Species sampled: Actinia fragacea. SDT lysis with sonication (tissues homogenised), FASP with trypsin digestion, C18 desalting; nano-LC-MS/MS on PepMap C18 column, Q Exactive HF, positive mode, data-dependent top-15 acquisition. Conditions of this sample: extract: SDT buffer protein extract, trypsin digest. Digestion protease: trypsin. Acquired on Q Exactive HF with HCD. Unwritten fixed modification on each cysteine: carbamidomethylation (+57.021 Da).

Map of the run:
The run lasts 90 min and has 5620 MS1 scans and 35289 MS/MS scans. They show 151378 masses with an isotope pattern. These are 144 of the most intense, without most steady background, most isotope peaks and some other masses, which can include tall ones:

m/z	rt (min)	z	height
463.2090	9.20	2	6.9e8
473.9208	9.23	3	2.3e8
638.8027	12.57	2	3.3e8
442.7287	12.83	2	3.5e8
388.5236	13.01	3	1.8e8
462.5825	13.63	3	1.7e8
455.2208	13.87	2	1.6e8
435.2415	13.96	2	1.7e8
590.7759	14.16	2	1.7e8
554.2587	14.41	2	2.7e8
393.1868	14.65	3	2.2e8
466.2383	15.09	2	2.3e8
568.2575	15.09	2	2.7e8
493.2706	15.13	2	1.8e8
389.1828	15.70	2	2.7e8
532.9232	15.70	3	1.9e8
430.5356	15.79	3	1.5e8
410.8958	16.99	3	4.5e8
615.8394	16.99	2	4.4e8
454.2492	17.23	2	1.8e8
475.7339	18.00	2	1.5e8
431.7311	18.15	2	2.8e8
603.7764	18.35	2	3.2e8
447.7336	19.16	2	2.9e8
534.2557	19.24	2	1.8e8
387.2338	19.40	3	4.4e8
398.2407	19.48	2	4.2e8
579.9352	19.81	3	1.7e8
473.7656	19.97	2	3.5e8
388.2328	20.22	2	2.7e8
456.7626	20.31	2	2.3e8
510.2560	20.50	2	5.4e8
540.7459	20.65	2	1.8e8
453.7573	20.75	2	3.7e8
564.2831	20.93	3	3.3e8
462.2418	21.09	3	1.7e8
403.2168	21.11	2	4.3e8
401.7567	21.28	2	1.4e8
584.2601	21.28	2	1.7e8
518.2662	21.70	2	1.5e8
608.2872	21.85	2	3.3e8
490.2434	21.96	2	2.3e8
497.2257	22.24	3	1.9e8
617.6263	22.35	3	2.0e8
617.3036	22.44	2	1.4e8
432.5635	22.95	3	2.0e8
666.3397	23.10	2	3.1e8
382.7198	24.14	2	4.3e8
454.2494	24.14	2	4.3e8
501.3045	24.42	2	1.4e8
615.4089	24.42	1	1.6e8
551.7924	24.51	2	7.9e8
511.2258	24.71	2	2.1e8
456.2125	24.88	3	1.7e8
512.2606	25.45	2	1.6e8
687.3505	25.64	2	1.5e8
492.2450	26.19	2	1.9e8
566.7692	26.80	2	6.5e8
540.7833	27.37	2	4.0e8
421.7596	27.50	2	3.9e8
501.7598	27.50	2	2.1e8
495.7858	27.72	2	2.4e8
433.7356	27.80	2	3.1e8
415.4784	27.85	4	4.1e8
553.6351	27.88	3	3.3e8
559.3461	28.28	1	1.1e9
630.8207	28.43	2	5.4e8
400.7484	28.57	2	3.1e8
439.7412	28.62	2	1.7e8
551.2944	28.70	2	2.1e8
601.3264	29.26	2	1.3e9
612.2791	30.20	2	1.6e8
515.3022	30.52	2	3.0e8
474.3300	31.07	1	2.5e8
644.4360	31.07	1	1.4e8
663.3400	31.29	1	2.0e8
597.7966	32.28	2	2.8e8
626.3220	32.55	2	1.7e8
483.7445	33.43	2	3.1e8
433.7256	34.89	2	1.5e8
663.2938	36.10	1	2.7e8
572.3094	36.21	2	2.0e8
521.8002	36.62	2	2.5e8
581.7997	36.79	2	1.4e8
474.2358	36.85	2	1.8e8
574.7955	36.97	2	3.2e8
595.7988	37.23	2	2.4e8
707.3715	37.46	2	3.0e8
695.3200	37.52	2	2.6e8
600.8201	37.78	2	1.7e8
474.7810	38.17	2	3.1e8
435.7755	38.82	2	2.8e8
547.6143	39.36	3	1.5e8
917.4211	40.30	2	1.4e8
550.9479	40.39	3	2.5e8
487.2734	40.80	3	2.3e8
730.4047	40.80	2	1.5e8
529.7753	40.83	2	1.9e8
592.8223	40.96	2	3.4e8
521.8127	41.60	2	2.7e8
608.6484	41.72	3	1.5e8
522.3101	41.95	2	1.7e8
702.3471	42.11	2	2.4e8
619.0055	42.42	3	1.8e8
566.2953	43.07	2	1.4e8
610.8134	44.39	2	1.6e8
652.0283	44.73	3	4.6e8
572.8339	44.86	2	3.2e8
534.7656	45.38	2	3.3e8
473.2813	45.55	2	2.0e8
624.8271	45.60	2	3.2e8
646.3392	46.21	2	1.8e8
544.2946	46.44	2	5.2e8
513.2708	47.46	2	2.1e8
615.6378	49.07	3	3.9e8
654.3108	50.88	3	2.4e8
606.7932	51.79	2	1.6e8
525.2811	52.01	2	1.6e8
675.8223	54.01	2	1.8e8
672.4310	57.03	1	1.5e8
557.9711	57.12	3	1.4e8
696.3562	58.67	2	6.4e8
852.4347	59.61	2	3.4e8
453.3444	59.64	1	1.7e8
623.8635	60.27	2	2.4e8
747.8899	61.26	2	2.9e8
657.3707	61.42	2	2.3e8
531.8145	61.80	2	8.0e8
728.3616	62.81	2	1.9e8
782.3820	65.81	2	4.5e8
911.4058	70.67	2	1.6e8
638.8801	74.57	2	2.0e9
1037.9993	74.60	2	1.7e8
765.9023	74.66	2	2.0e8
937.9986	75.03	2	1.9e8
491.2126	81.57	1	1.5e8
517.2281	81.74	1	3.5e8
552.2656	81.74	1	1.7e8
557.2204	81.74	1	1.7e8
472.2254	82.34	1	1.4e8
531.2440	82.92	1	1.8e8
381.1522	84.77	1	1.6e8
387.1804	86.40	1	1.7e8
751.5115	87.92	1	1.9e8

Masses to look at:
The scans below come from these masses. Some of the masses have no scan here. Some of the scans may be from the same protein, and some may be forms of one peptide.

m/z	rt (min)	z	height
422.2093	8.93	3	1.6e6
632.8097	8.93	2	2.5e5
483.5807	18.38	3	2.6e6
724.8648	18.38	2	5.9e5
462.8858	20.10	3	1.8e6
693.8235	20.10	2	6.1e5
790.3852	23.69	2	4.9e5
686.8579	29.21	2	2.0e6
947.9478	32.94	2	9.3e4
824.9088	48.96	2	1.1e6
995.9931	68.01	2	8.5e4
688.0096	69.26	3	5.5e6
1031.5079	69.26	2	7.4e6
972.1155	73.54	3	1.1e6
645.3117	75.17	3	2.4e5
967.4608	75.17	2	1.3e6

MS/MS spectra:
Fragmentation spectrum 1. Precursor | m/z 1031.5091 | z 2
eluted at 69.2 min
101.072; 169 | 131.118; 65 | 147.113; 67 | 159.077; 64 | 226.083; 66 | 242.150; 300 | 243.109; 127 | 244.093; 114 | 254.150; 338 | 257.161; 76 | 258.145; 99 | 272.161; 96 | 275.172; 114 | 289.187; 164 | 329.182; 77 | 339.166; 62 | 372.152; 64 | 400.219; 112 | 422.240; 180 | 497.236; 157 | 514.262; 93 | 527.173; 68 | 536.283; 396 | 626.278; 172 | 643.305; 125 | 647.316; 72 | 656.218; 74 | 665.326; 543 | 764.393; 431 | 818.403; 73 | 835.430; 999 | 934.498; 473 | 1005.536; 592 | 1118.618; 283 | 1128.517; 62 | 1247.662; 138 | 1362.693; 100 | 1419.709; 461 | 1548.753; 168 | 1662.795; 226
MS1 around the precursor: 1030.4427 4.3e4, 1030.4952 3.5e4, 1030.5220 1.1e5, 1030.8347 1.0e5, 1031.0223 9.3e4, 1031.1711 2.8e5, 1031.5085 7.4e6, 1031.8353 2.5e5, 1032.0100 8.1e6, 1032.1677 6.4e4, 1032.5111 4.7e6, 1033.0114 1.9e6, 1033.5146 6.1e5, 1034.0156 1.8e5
Candidates:
* ASLQNEGDELAVAVENFQK [near certain, 99%]
Source protein: Myosin heavy chain, striated muscle-like isoform X1 (LOC116299520, A0A6P8IE54, Actinia tenebrosa)
Fragment assignments: 101.072 [imm(Q)], 147.113 [y1+], 159.077 [b2+], 226.083 [internal-NE-H2O], 242.150 [internal-LQ], 243.109 [internal-QN], 244.093 [internal-NE], 254.150 [b3-H2O+], 257.161 [y2-H2O+], 258.145 [y2-NH3+], 272.161 [b3+], 275.172 [y2+], 329.182 [internal-SLQ], 372.152 [internal-QNE], 400.219 [b4+], 422.240 [y3+], 497.236 [b5-NH3+], 514.262 [b5+], 536.283 [y4+], 626.278 [b6-NH3+], 643.305 [b6+], 647.316 [y5-H2O+], 665.326 [y5+], 764.393 [y6+], 818.403 [y7-NH3+], 835.430 [y7+], 934.498 [y8+], 1005.536 [y9+], 1118.618 [y10+], 1128.517 [b11+], 1247.662 [y11+], 1362.693 [y12+], 1419.709 [y13+], 1548.753 [y14+], 1662.795 [y15+]

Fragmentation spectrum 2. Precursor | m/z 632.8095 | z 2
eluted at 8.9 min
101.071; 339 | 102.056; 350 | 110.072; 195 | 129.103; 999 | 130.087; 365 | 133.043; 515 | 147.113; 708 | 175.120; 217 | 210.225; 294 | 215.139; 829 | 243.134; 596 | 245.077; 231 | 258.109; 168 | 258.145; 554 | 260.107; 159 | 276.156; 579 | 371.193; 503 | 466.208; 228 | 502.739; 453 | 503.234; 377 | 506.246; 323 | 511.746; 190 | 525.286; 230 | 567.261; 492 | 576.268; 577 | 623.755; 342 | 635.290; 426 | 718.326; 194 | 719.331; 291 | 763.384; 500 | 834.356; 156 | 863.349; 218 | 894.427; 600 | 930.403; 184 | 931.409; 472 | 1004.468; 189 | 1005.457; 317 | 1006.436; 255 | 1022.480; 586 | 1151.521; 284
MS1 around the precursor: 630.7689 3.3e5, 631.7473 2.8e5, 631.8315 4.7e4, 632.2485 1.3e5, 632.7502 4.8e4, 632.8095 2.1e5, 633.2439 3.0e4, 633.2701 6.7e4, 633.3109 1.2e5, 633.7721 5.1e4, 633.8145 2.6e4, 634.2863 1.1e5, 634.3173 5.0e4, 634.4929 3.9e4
Candidates:
* IEQMKETEEK [near certain, 99%]
Source protein: Myosin heavy chain, striated muscle-like isoform X1 (LOC116299520, A0A6P8IE54, Actinia tenebrosa)
Fragment assignments: 101.071 [imm(Q)], 102.056 [imm(E)], 129.103 [y1-H2O+], 130.087 [y1-NH3+], 147.113 [y1+], 215.139 [a2+], 243.134 [b2+], 258.109 [internal-EQ], 258.145 [y2-H2O+], 260.107 [internal-QM], 276.156 [y2+], 371.193 [b3+], 502.739 [y8-H2O++], 503.234 [y8-NH3++], 506.246 [y4+], 511.746 [y8++], 567.261 [y9-H2O++], 576.268 [y9++], 635.290 [y5+], 763.384 [y6+], 894.427 [y7+], 1004.468 [y8-H2O+], 1005.457 [y8-NH3+], 1022.480 [y8+], 1151.521 [y9+]

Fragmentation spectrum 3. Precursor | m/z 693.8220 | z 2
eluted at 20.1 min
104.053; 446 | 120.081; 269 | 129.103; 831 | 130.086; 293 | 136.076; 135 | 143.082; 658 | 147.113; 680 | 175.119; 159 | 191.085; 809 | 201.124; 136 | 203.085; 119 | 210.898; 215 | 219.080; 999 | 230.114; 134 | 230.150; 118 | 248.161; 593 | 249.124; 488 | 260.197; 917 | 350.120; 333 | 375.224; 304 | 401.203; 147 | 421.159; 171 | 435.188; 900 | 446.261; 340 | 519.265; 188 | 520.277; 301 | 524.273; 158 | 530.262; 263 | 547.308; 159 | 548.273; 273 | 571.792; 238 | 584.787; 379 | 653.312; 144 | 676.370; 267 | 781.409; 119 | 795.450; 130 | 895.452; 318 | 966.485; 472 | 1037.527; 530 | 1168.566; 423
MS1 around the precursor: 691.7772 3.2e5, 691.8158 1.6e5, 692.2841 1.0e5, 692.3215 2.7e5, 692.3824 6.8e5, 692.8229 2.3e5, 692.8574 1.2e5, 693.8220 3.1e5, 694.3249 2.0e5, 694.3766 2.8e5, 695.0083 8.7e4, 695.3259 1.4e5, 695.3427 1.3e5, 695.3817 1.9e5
Candidates:
* AMMSANKEFETK [near certain, 99%]
Source protein: Myosin heavy chain, striated muscle-like isoform X1 (LOC116299520, A0A6P8IE54, Actinia tenebrosa)
Fragment assignments: 104.053 [imm(M)], 120.081 [imm(F)], 129.103 [y1-H2O+], 130.086 [y1-NH3+], 147.113 [y1+], 203.085 [b2+], 230.150 [y2-H2O+], 248.161 [y2+], 350.120 [internal-MMS], 421.159 [b4+], 524.273 [y4+], 653.312 [y5+], 781.409 [y6+], 895.452 [y7+], 966.485 [y8+]

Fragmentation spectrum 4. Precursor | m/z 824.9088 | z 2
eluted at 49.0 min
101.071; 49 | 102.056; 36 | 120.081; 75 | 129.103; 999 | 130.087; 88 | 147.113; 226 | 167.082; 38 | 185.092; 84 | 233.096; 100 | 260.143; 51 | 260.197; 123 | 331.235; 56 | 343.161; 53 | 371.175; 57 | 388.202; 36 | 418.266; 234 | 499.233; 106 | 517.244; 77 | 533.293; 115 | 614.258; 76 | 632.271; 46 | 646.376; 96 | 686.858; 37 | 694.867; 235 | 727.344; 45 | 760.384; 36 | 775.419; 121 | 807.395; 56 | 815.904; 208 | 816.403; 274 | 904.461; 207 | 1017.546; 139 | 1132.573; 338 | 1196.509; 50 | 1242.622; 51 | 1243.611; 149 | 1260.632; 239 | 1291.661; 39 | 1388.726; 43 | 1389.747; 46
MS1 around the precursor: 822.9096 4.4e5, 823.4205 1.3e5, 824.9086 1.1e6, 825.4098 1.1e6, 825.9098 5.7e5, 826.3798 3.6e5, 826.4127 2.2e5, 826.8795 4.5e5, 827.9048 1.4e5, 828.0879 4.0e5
Candidates:
* EMKQDIEELDSALK [near certain, 99%]
Source protein: Myosin heavy chain, striated muscle-like isoform X1 (LOC116299520, A0A6P8IE54, Actinia tenebrosa)
Fragment assignments: 101.071 [imm(Q)], 102.056 [a1+], 129.103 [y1-H2O+], 130.087 [y1-NH3+], 147.113 [y1+], 233.096 [a2+], 260.143 [internal-MK], 260.197 [y2+], 331.235 [y3+], 371.175 [b3-H2O+], 388.202 [internal-MKQ], 418.266 [y4+], 499.233 [b4-H2O+], 517.244 [b4+], 533.293 [y5+], 614.258 [b5-H2O+], 632.271 [b5+], 646.376 [y6+], 694.867 [y12++], 727.344 [b6-H2O+], 760.384 [y13++], 775.419 [y7+], 815.904 [precursor-H2O++], 816.403 [precursor-H2O++ isotope], 904.461 [y8+], 1017.546 [y9+], 1132.573 [y10+], 1242.622 [y11-H2O+], 1243.611 [y11-NH3+], 1260.632 [y11+], 1388.726 [y12+]

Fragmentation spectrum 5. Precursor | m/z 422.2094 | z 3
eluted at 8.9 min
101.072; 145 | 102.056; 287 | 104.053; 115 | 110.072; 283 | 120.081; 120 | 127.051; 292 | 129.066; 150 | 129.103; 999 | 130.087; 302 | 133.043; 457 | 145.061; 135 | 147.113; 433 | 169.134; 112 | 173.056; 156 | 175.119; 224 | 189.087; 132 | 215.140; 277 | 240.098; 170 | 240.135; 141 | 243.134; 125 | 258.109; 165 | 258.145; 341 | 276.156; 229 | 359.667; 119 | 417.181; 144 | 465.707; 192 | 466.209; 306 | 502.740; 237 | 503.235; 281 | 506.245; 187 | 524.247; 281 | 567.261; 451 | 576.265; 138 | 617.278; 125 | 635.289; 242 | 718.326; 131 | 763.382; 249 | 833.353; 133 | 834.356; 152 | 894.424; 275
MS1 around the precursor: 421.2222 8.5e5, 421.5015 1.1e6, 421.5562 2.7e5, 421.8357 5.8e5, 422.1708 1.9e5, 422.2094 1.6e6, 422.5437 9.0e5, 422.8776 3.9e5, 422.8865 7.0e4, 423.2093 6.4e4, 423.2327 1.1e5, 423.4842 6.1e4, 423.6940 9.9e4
The same neutral mass as scan 2, at another charge and at about the same time. Recurring here: scan 2's b2+, y1+, y2+, y4+, y5+, y6+, y7+ and y9++.
Candidates:
* IEQMKETEEK [near certain, 99%]
Source protein: Myosin heavy chain, striated muscle-like isoform X1 (LOC116299520, A0A6P8IE54, Actinia tenebrosa)
Fragment assignments: 101.072 [imm(Q)], 102.056 [imm(E)], 104.053 [imm(M)], 129.103 [y1-H2O+], 130.087 [y1-NH3+], 147.113 [y1+], 215.140 [a2+], 240.098 [internal-EQ-H2O], 243.134 [b2+], 258.109 [internal-EQ], 258.145 [y2-H2O+], 276.156 [y2+], 502.740 [y8-H2O++], 503.235 [y8-NH3++], 506.245 [y4+], 567.261 [y9-H2O++], 576.265 [y9++], 617.278 [y5-H2O+], 635.289 [y5+], 763.382 [y6+], 894.424 [y7+]

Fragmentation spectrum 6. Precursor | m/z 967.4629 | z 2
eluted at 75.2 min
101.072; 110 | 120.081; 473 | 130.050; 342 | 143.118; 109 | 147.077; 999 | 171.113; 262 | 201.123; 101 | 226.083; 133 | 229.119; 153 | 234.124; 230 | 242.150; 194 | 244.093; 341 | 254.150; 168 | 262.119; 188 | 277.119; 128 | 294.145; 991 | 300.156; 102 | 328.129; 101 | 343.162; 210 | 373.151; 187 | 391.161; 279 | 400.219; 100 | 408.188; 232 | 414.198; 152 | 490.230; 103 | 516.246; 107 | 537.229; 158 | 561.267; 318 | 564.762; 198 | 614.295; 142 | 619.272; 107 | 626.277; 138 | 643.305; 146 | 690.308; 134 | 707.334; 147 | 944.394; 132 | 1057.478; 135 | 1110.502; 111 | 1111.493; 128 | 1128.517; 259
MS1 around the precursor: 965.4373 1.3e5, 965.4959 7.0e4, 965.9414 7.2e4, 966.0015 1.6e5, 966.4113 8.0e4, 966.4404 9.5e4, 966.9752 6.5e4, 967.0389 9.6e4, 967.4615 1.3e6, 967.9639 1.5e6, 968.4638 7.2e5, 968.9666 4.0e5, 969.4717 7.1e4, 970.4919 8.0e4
Compared with scan 1, the neutral mass is about 128.09 Da lighter. Recurring here: that scan's b4+, b6+ and b11+. Shifted by that mass: scan 1's y2+ to 147.077 (y1+ here), y3+ to 294.145 (y2+ here), y4+ to 408.188 (y3+ here), y5+ to 537.229 (y4+ here), y7+ to 707.334 (y6+ here).
Candidates:
* ASLQNEGDELAVAVENFQ [near certain, 99%]
Source protein: Myosin heavy chain, striated muscle-like isoform X1 (LOC116299520, A0A6P8IE54, Actinia tenebrosa)
Fragment assignments: 101.072 [imm(Q)], 120.081 [imm(F)], 130.050 [y1-NH3+], 143.118 [internal-AV-CO], 147.077 [y1+], 171.113 [internal-AV], 201.123 [internal-SL], 226.083 [internal-NE-H2O], 229.119 [internal-VE], 234.124 [internal-NF-CO], 242.150 [internal-LQ], 244.093 [internal-NE], 254.150 [b3-H2O+], 262.119 [internal-NF], 277.119 [y2-NH3+], 294.145 [y2+], 300.156 [internal-AVE], 343.162 [internal-VEN], 391.161 [y3-NH3+], 400.219 [b4+], 408.188 [y3+], 414.198 [internal-AVEN], 490.230 [internal-VENF], 537.229 [y4+], 619.272 [y5-NH3+], 626.277 [b6-NH3+], 643.305 [b6+], 690.308 [y6-NH3+], 707.334 [y6+], 944.394 [b9+], 1057.478 [b10+], 1110.502 [b11-H2O+], 1111.493 [b11-NH3+], 1128.517 [b11+]

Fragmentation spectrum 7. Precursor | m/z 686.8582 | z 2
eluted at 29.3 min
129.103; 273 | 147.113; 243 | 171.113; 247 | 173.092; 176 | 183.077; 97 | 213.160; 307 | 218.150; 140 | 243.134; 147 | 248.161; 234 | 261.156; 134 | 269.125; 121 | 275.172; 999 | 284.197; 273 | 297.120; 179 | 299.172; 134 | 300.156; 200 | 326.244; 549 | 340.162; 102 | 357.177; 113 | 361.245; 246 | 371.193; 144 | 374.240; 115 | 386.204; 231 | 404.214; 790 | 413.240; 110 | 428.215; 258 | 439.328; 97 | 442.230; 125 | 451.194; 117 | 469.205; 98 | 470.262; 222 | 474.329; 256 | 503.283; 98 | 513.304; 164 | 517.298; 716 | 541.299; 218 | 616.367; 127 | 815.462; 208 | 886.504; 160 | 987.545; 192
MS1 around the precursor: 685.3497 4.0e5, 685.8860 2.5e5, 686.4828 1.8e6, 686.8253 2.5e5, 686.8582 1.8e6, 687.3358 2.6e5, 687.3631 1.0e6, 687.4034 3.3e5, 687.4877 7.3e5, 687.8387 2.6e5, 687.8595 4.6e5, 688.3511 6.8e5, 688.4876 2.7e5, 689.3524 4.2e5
Candidates:
* EAGGATAAQLELNK [near certain, 99%]
Source protein: Myosin heavy chain, striated muscle-like isoform X1 (LOC116299520, A0A6P8IE54, Actinia tenebrosa)
Fragment assignments: 129.103 [y1-H2O+], 147.113 [y1+], 173.092 [a2+], 183.077 [b2-H2O+], 261.156 [y2+], 297.120 [b4-H2O+], 374.240 [y3+], 469.205 [b6-H2O+], 503.283 [y4+], 616.367 [y5+], 815.462 [y7+], 886.504 [y8+], 987.545 [y9+]

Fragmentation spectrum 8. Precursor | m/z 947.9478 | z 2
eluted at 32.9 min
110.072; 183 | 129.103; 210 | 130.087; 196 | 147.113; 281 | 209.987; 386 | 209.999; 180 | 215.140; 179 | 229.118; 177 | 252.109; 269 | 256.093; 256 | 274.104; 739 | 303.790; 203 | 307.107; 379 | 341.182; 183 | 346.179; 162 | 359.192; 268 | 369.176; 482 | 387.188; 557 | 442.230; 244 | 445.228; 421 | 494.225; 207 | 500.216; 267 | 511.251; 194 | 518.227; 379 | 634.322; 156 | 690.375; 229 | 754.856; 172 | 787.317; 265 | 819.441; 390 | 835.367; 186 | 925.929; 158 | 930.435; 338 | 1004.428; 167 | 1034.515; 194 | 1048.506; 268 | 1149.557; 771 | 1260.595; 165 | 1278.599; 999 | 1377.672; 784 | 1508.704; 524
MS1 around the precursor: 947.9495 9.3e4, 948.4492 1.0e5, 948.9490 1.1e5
Candidates:
* GDTLMVETNDGKEMQVK [near certain, 99%]
Source protein: Myosin heavy chain, striated muscle-like isoform X1 (LOC116299520, A0A6P8IE54, Actinia tenebrosa)
Fragment assignments: 129.103 [y1-H2O+], 130.087 [y1-NH3+], 147.113 [y1+], 215.140 [internal-TL], 229.118 [internal-VE], 256.093 [b3-H2O+], 274.104 [b3+], 346.179 [internal-TLM], 359.192 [a4+], 369.176 [b4-H2O+], 387.188 [b4+], 500.216 [b5-H2O+], 518.227 [b5+], 634.322 [y5+], 754.856 [y13++], 819.441 [y7+], 1048.506 [y9+], 1149.557 [y10+], 1260.595 [y11-H2O+], 1278.599 [y11+], 1377.672 [y12+], 1508.704 [y13+]

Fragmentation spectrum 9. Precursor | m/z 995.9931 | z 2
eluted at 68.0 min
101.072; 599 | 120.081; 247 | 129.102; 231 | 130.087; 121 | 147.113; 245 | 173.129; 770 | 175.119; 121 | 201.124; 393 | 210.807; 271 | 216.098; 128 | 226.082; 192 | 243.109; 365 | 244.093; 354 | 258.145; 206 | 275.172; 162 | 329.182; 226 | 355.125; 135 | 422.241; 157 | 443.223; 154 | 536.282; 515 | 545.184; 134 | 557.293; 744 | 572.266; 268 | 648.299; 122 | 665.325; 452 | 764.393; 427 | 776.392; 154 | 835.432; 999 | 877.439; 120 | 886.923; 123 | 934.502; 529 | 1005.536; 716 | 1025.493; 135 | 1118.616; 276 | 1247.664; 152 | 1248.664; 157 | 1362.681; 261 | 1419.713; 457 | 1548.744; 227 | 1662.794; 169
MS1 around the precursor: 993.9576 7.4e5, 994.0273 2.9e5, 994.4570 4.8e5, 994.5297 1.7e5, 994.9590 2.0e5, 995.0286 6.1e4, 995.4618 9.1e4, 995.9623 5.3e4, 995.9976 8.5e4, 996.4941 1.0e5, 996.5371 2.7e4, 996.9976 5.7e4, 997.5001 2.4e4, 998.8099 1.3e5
Compared with scan 1, the neutral mass is about 71.03 Da lighter. Shared peaks include that scan's y8+, y9+, y10+, y11+, y12+, y13+, y14+ and y15+. Shifted by that mass: scan 1's b3+ to 201.124 (b2+ here), b4+ to 329.182 (b3+ here), b5+ to 443.223 (b4+ here), b6+ to 572.266 (b5+ here).
Candidates:
* SLQNEGDELAVAVENFQK [near certain, 99%]
Source protein: Myosin heavy chain, striated muscle-like isoform X1 (LOC116299520, A0A6P8IE54, Actinia tenebrosa)
Fragment assignments: 101.072 [imm(Q)], 120.081 [imm(F)], 129.102 [y1-H2O+], 130.087 [y1-NH3+], 147.113 [y1+], 173.129 [a2+], 201.124 [b2+], 216.098 [internal-NE-CO], 226.082 [internal-NE-H2O], 243.109 [internal-QN], 244.093 [internal-NE], 258.145 [y2-NH3+], 275.172 [y2+], 329.182 [b3+], 422.241 [y3+], 443.223 [b4+], 536.282 [y4+], 572.266 [b5+], 648.299 [y5-NH3+], 665.325 [y5+], 764.393 [y6+], 835.432 [y7+], 886.923 [y16-H2O++], 934.502 [y8+], 1005.536 [y9+], 1118.616 [y10+], 1247.664 [y11+], 1248.664 [y11+ isotope], 1362.681 [y12+], 1419.713 [y13+], 1548.744 [y14+], 1662.794 [y15+]

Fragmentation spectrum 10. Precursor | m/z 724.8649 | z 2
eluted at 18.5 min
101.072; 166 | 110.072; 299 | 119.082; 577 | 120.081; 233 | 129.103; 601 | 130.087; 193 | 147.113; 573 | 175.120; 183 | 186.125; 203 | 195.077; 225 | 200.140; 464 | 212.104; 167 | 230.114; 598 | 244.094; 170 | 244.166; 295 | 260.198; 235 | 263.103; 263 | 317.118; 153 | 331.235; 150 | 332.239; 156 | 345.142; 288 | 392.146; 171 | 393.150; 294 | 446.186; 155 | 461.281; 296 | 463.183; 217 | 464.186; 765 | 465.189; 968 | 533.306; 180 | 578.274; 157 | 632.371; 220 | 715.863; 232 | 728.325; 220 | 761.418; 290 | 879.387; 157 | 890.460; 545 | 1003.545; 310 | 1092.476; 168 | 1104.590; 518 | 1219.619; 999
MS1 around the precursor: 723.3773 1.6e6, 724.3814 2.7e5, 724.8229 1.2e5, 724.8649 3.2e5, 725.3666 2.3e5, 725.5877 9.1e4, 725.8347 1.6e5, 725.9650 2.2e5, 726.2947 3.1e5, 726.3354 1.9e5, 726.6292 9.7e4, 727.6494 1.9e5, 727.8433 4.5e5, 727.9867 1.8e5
Candidates:
* TQDTLEEVRTEK [near certain, 99%]
Source protein: Myosin heavy chain, striated muscle-like isoform X1 (LOC116299520, A0A6P8IE54, Actinia tenebrosa)
Fragment assignments: 101.072 [imm(Q)], 129.103 [y1-H2O+], 130.087 [y1-NH3+], 147.113 [y1+], 212.104 [b2-H2O+], 230.114 [b2+], 244.094 [internal-QD], 345.142 [b3+], 446.186 [b4+], 533.306 [y4+], 632.371 [y5+], 715.863 [precursor-H2O++], 761.418 [y6+], 890.460 [y7+], 1003.545 [y8+], 1104.590 [y9+], 1219.619 [y10+]

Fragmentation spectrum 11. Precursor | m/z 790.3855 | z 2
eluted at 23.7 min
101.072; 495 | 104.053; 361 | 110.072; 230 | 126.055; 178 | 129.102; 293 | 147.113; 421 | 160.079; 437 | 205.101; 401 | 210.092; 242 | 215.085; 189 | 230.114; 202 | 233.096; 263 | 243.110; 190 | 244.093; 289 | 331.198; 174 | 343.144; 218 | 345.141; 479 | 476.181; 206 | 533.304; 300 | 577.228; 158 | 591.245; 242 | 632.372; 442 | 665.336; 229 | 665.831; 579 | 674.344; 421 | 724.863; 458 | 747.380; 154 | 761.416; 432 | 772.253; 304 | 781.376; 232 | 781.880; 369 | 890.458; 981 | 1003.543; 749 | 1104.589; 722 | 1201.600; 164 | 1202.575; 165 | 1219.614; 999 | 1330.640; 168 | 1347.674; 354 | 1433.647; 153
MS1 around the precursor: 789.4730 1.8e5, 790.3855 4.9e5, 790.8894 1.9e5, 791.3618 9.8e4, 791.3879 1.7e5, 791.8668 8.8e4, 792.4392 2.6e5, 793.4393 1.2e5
Relative to scan 10, the neutral mass is about 131.04 Da heavier. The peaks in common include that scan's y1+, y4+, y5+, y6+, y7+, y8+, y9+ and y10+. Moved by the same mass: scan 10's b3+ to 476.181 (b4+ here), b4+ to 577.228 (b5+ here).
Candidates:
* MTQDTLEEVRTEK [near certain, 99%]
Source protein: Myosin heavy chain, striated muscle-like isoform X1 (LOC116299520, A0A6P8IE54, Actinia tenebrosa)
Fragment assignments: 101.072 [imm(Q)], 104.053 [imm(M)], 129.102 [y1-H2O+], 147.113 [y1+], 205.101 [a2+], 215.085 [b2-H2O+], 230.114 [internal-TQ], 233.096 [b2+], 244.093 [internal-QD], 343.144 [b3-H2O+], 345.141 [internal-TQD], 476.181 [b4+], 533.304 [y4+], 577.228 [b5+], 632.372 [y5+], 665.336 [y11-H2O++], 665.831 [y11-NH3++], 674.344 [y11++], 724.863 [y12++], 761.416 [y6+], 781.376 [precursor-H2O++], 781.880 [precursor-H2O++ isotope], 890.458 [y7+], 1003.543 [y8+], 1104.589 [y9+], 1201.600 [y10-H2O+], 1219.614 [y10+], 1330.640 [y11-NH3+], 1347.674 [y11+], 1433.647 [b12+]

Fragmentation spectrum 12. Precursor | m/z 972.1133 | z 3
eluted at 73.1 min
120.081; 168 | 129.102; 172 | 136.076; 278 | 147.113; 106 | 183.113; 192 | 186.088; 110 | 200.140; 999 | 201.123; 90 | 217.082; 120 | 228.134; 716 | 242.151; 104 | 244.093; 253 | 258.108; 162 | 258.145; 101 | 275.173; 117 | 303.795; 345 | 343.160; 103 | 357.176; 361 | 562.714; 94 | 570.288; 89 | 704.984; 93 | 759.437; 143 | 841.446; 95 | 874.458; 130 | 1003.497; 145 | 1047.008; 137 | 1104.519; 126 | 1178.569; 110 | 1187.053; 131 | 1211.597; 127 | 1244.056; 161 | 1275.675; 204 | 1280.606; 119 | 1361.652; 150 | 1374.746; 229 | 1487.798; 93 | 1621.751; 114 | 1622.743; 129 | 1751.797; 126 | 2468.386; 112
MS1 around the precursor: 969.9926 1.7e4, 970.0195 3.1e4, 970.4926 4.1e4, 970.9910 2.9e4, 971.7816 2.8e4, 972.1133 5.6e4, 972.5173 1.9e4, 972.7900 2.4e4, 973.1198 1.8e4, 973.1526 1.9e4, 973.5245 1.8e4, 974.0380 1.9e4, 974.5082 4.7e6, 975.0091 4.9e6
Candidates:
* NLEADYDTLQEN(deam)FEEVEDGKADIQK [long shot, 30%]
* NLEADYDTLQENFEEVEDGKADIQK with an M+1 precursor [long shot, 20%]
Deamidation and a 13C precursor both add about 1 Da.
Source protein: Myosin heavy chain, striated muscle-like isoform X1 (LOC116299520, A0A6P8IE54, Actinia tenebrosa), if the peptide is right
Fragment assignments (best match): 120.081 [imm(F)], 129.102 [y1-H2O+], 136.076 [imm(Y)], 147.113 [y1+], 200.140 [a2+], 217.082 [internal-DT], 228.134 [b2+], 242.151 [internal-LQ], 258.108 [internal-QE], 258.145 [y2-NH3+], 275.173 [y2+], 357.176 [b3+], 759.437 [y7+], 874.458 [y8+], 1003.497 [y9+], 1244.056 [y21++], 1622.743 [y14+], 1751.797 [y15+]

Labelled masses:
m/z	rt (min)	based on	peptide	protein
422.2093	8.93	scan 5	IEQMKETEEK	Myosin heavy chain, striated muscle-like isoform X1 (A0A6P8IE54)
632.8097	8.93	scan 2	IEQMKETEEK	Myosin heavy chain, striated muscle-like isoform X1 (A0A6P8IE54)
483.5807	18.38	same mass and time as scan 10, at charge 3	TQDTLEEVRTEK	Myosin heavy chain, striated muscle-like isoform X1 (A0A6P8IE54)
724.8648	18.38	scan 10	TQDTLEEVRTEK	Myosin heavy chain, striated muscle-like isoform X1 (A0A6P8IE54)
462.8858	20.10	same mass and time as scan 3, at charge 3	AMMSANKEFETK	Myosin heavy chain, striated muscle-like isoform X1 (A0A6P8IE54)
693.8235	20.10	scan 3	AMMSANKEFETK	Myosin heavy chain, striated muscle-like isoform X1 (A0A6P8IE54)
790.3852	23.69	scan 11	MTQDTLEEVRTEK	Myosin heavy chain, striated muscle-like isoform X1 (A0A6P8IE54)
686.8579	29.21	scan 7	EAGGATAAQLELNK	Myosin heavy chain, striated muscle-like isoform X1 (A0A6P8IE54)
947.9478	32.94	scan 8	GDTLMVETNDGKEMQVK	Myosin heavy chain, striated muscle-like isoform X1 (A0A6P8IE54)
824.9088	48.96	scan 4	EMKQDIEELDSALK	Myosin heavy chain, striated muscle-like isoform X1 (A0A6P8IE54)
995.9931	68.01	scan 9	SLQNEGDELAVAVENFQK	Myosin heavy chain, striated muscle-like isoform X1 (A0A6P8IE54)
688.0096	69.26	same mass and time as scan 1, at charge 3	ASLQNEGDELAVAVENFQK	Myosin heavy chain, striated muscle-like isoform X1 (A0A6P8IE54)
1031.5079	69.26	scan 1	ASLQNEGDELAVAVENFQK	Myosin heavy chain, striated muscle-like isoform X1 (A0A6P8IE54)
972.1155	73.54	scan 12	NLEADYDTLQEN(deam)FEEVEDGKADIQK (only a guess)	Myosin heavy chain, striated muscle-like isoform X1 (A0A6P8IE54), if the peptide is right
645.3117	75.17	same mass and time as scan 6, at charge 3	ASLQNEGDELAVAVENFQ	Myosin heavy chain, striated muscle-like isoform X1 (A0A6P8IE54)
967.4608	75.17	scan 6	ASLQNEGDELAVAVENFQ	Myosin heavy chain, striated muscle-like isoform X1 (A0A6P8IE54)

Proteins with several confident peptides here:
- Scans 1, 2, 3, 4, 5, 6, 7, 8, 9, 10 and 11: 10 peptides of Myosin heavy chain, striated muscle-like isoform X1 (LOC116299520, A0A6P8IE54, Actinia tenebrosa). These scans cover residues 18-29, 51-67, 843-852, 939-952, 1051-1063, 1142-1155 and 1212-1230 of its 1948 residues. Scan 12 may belong here too.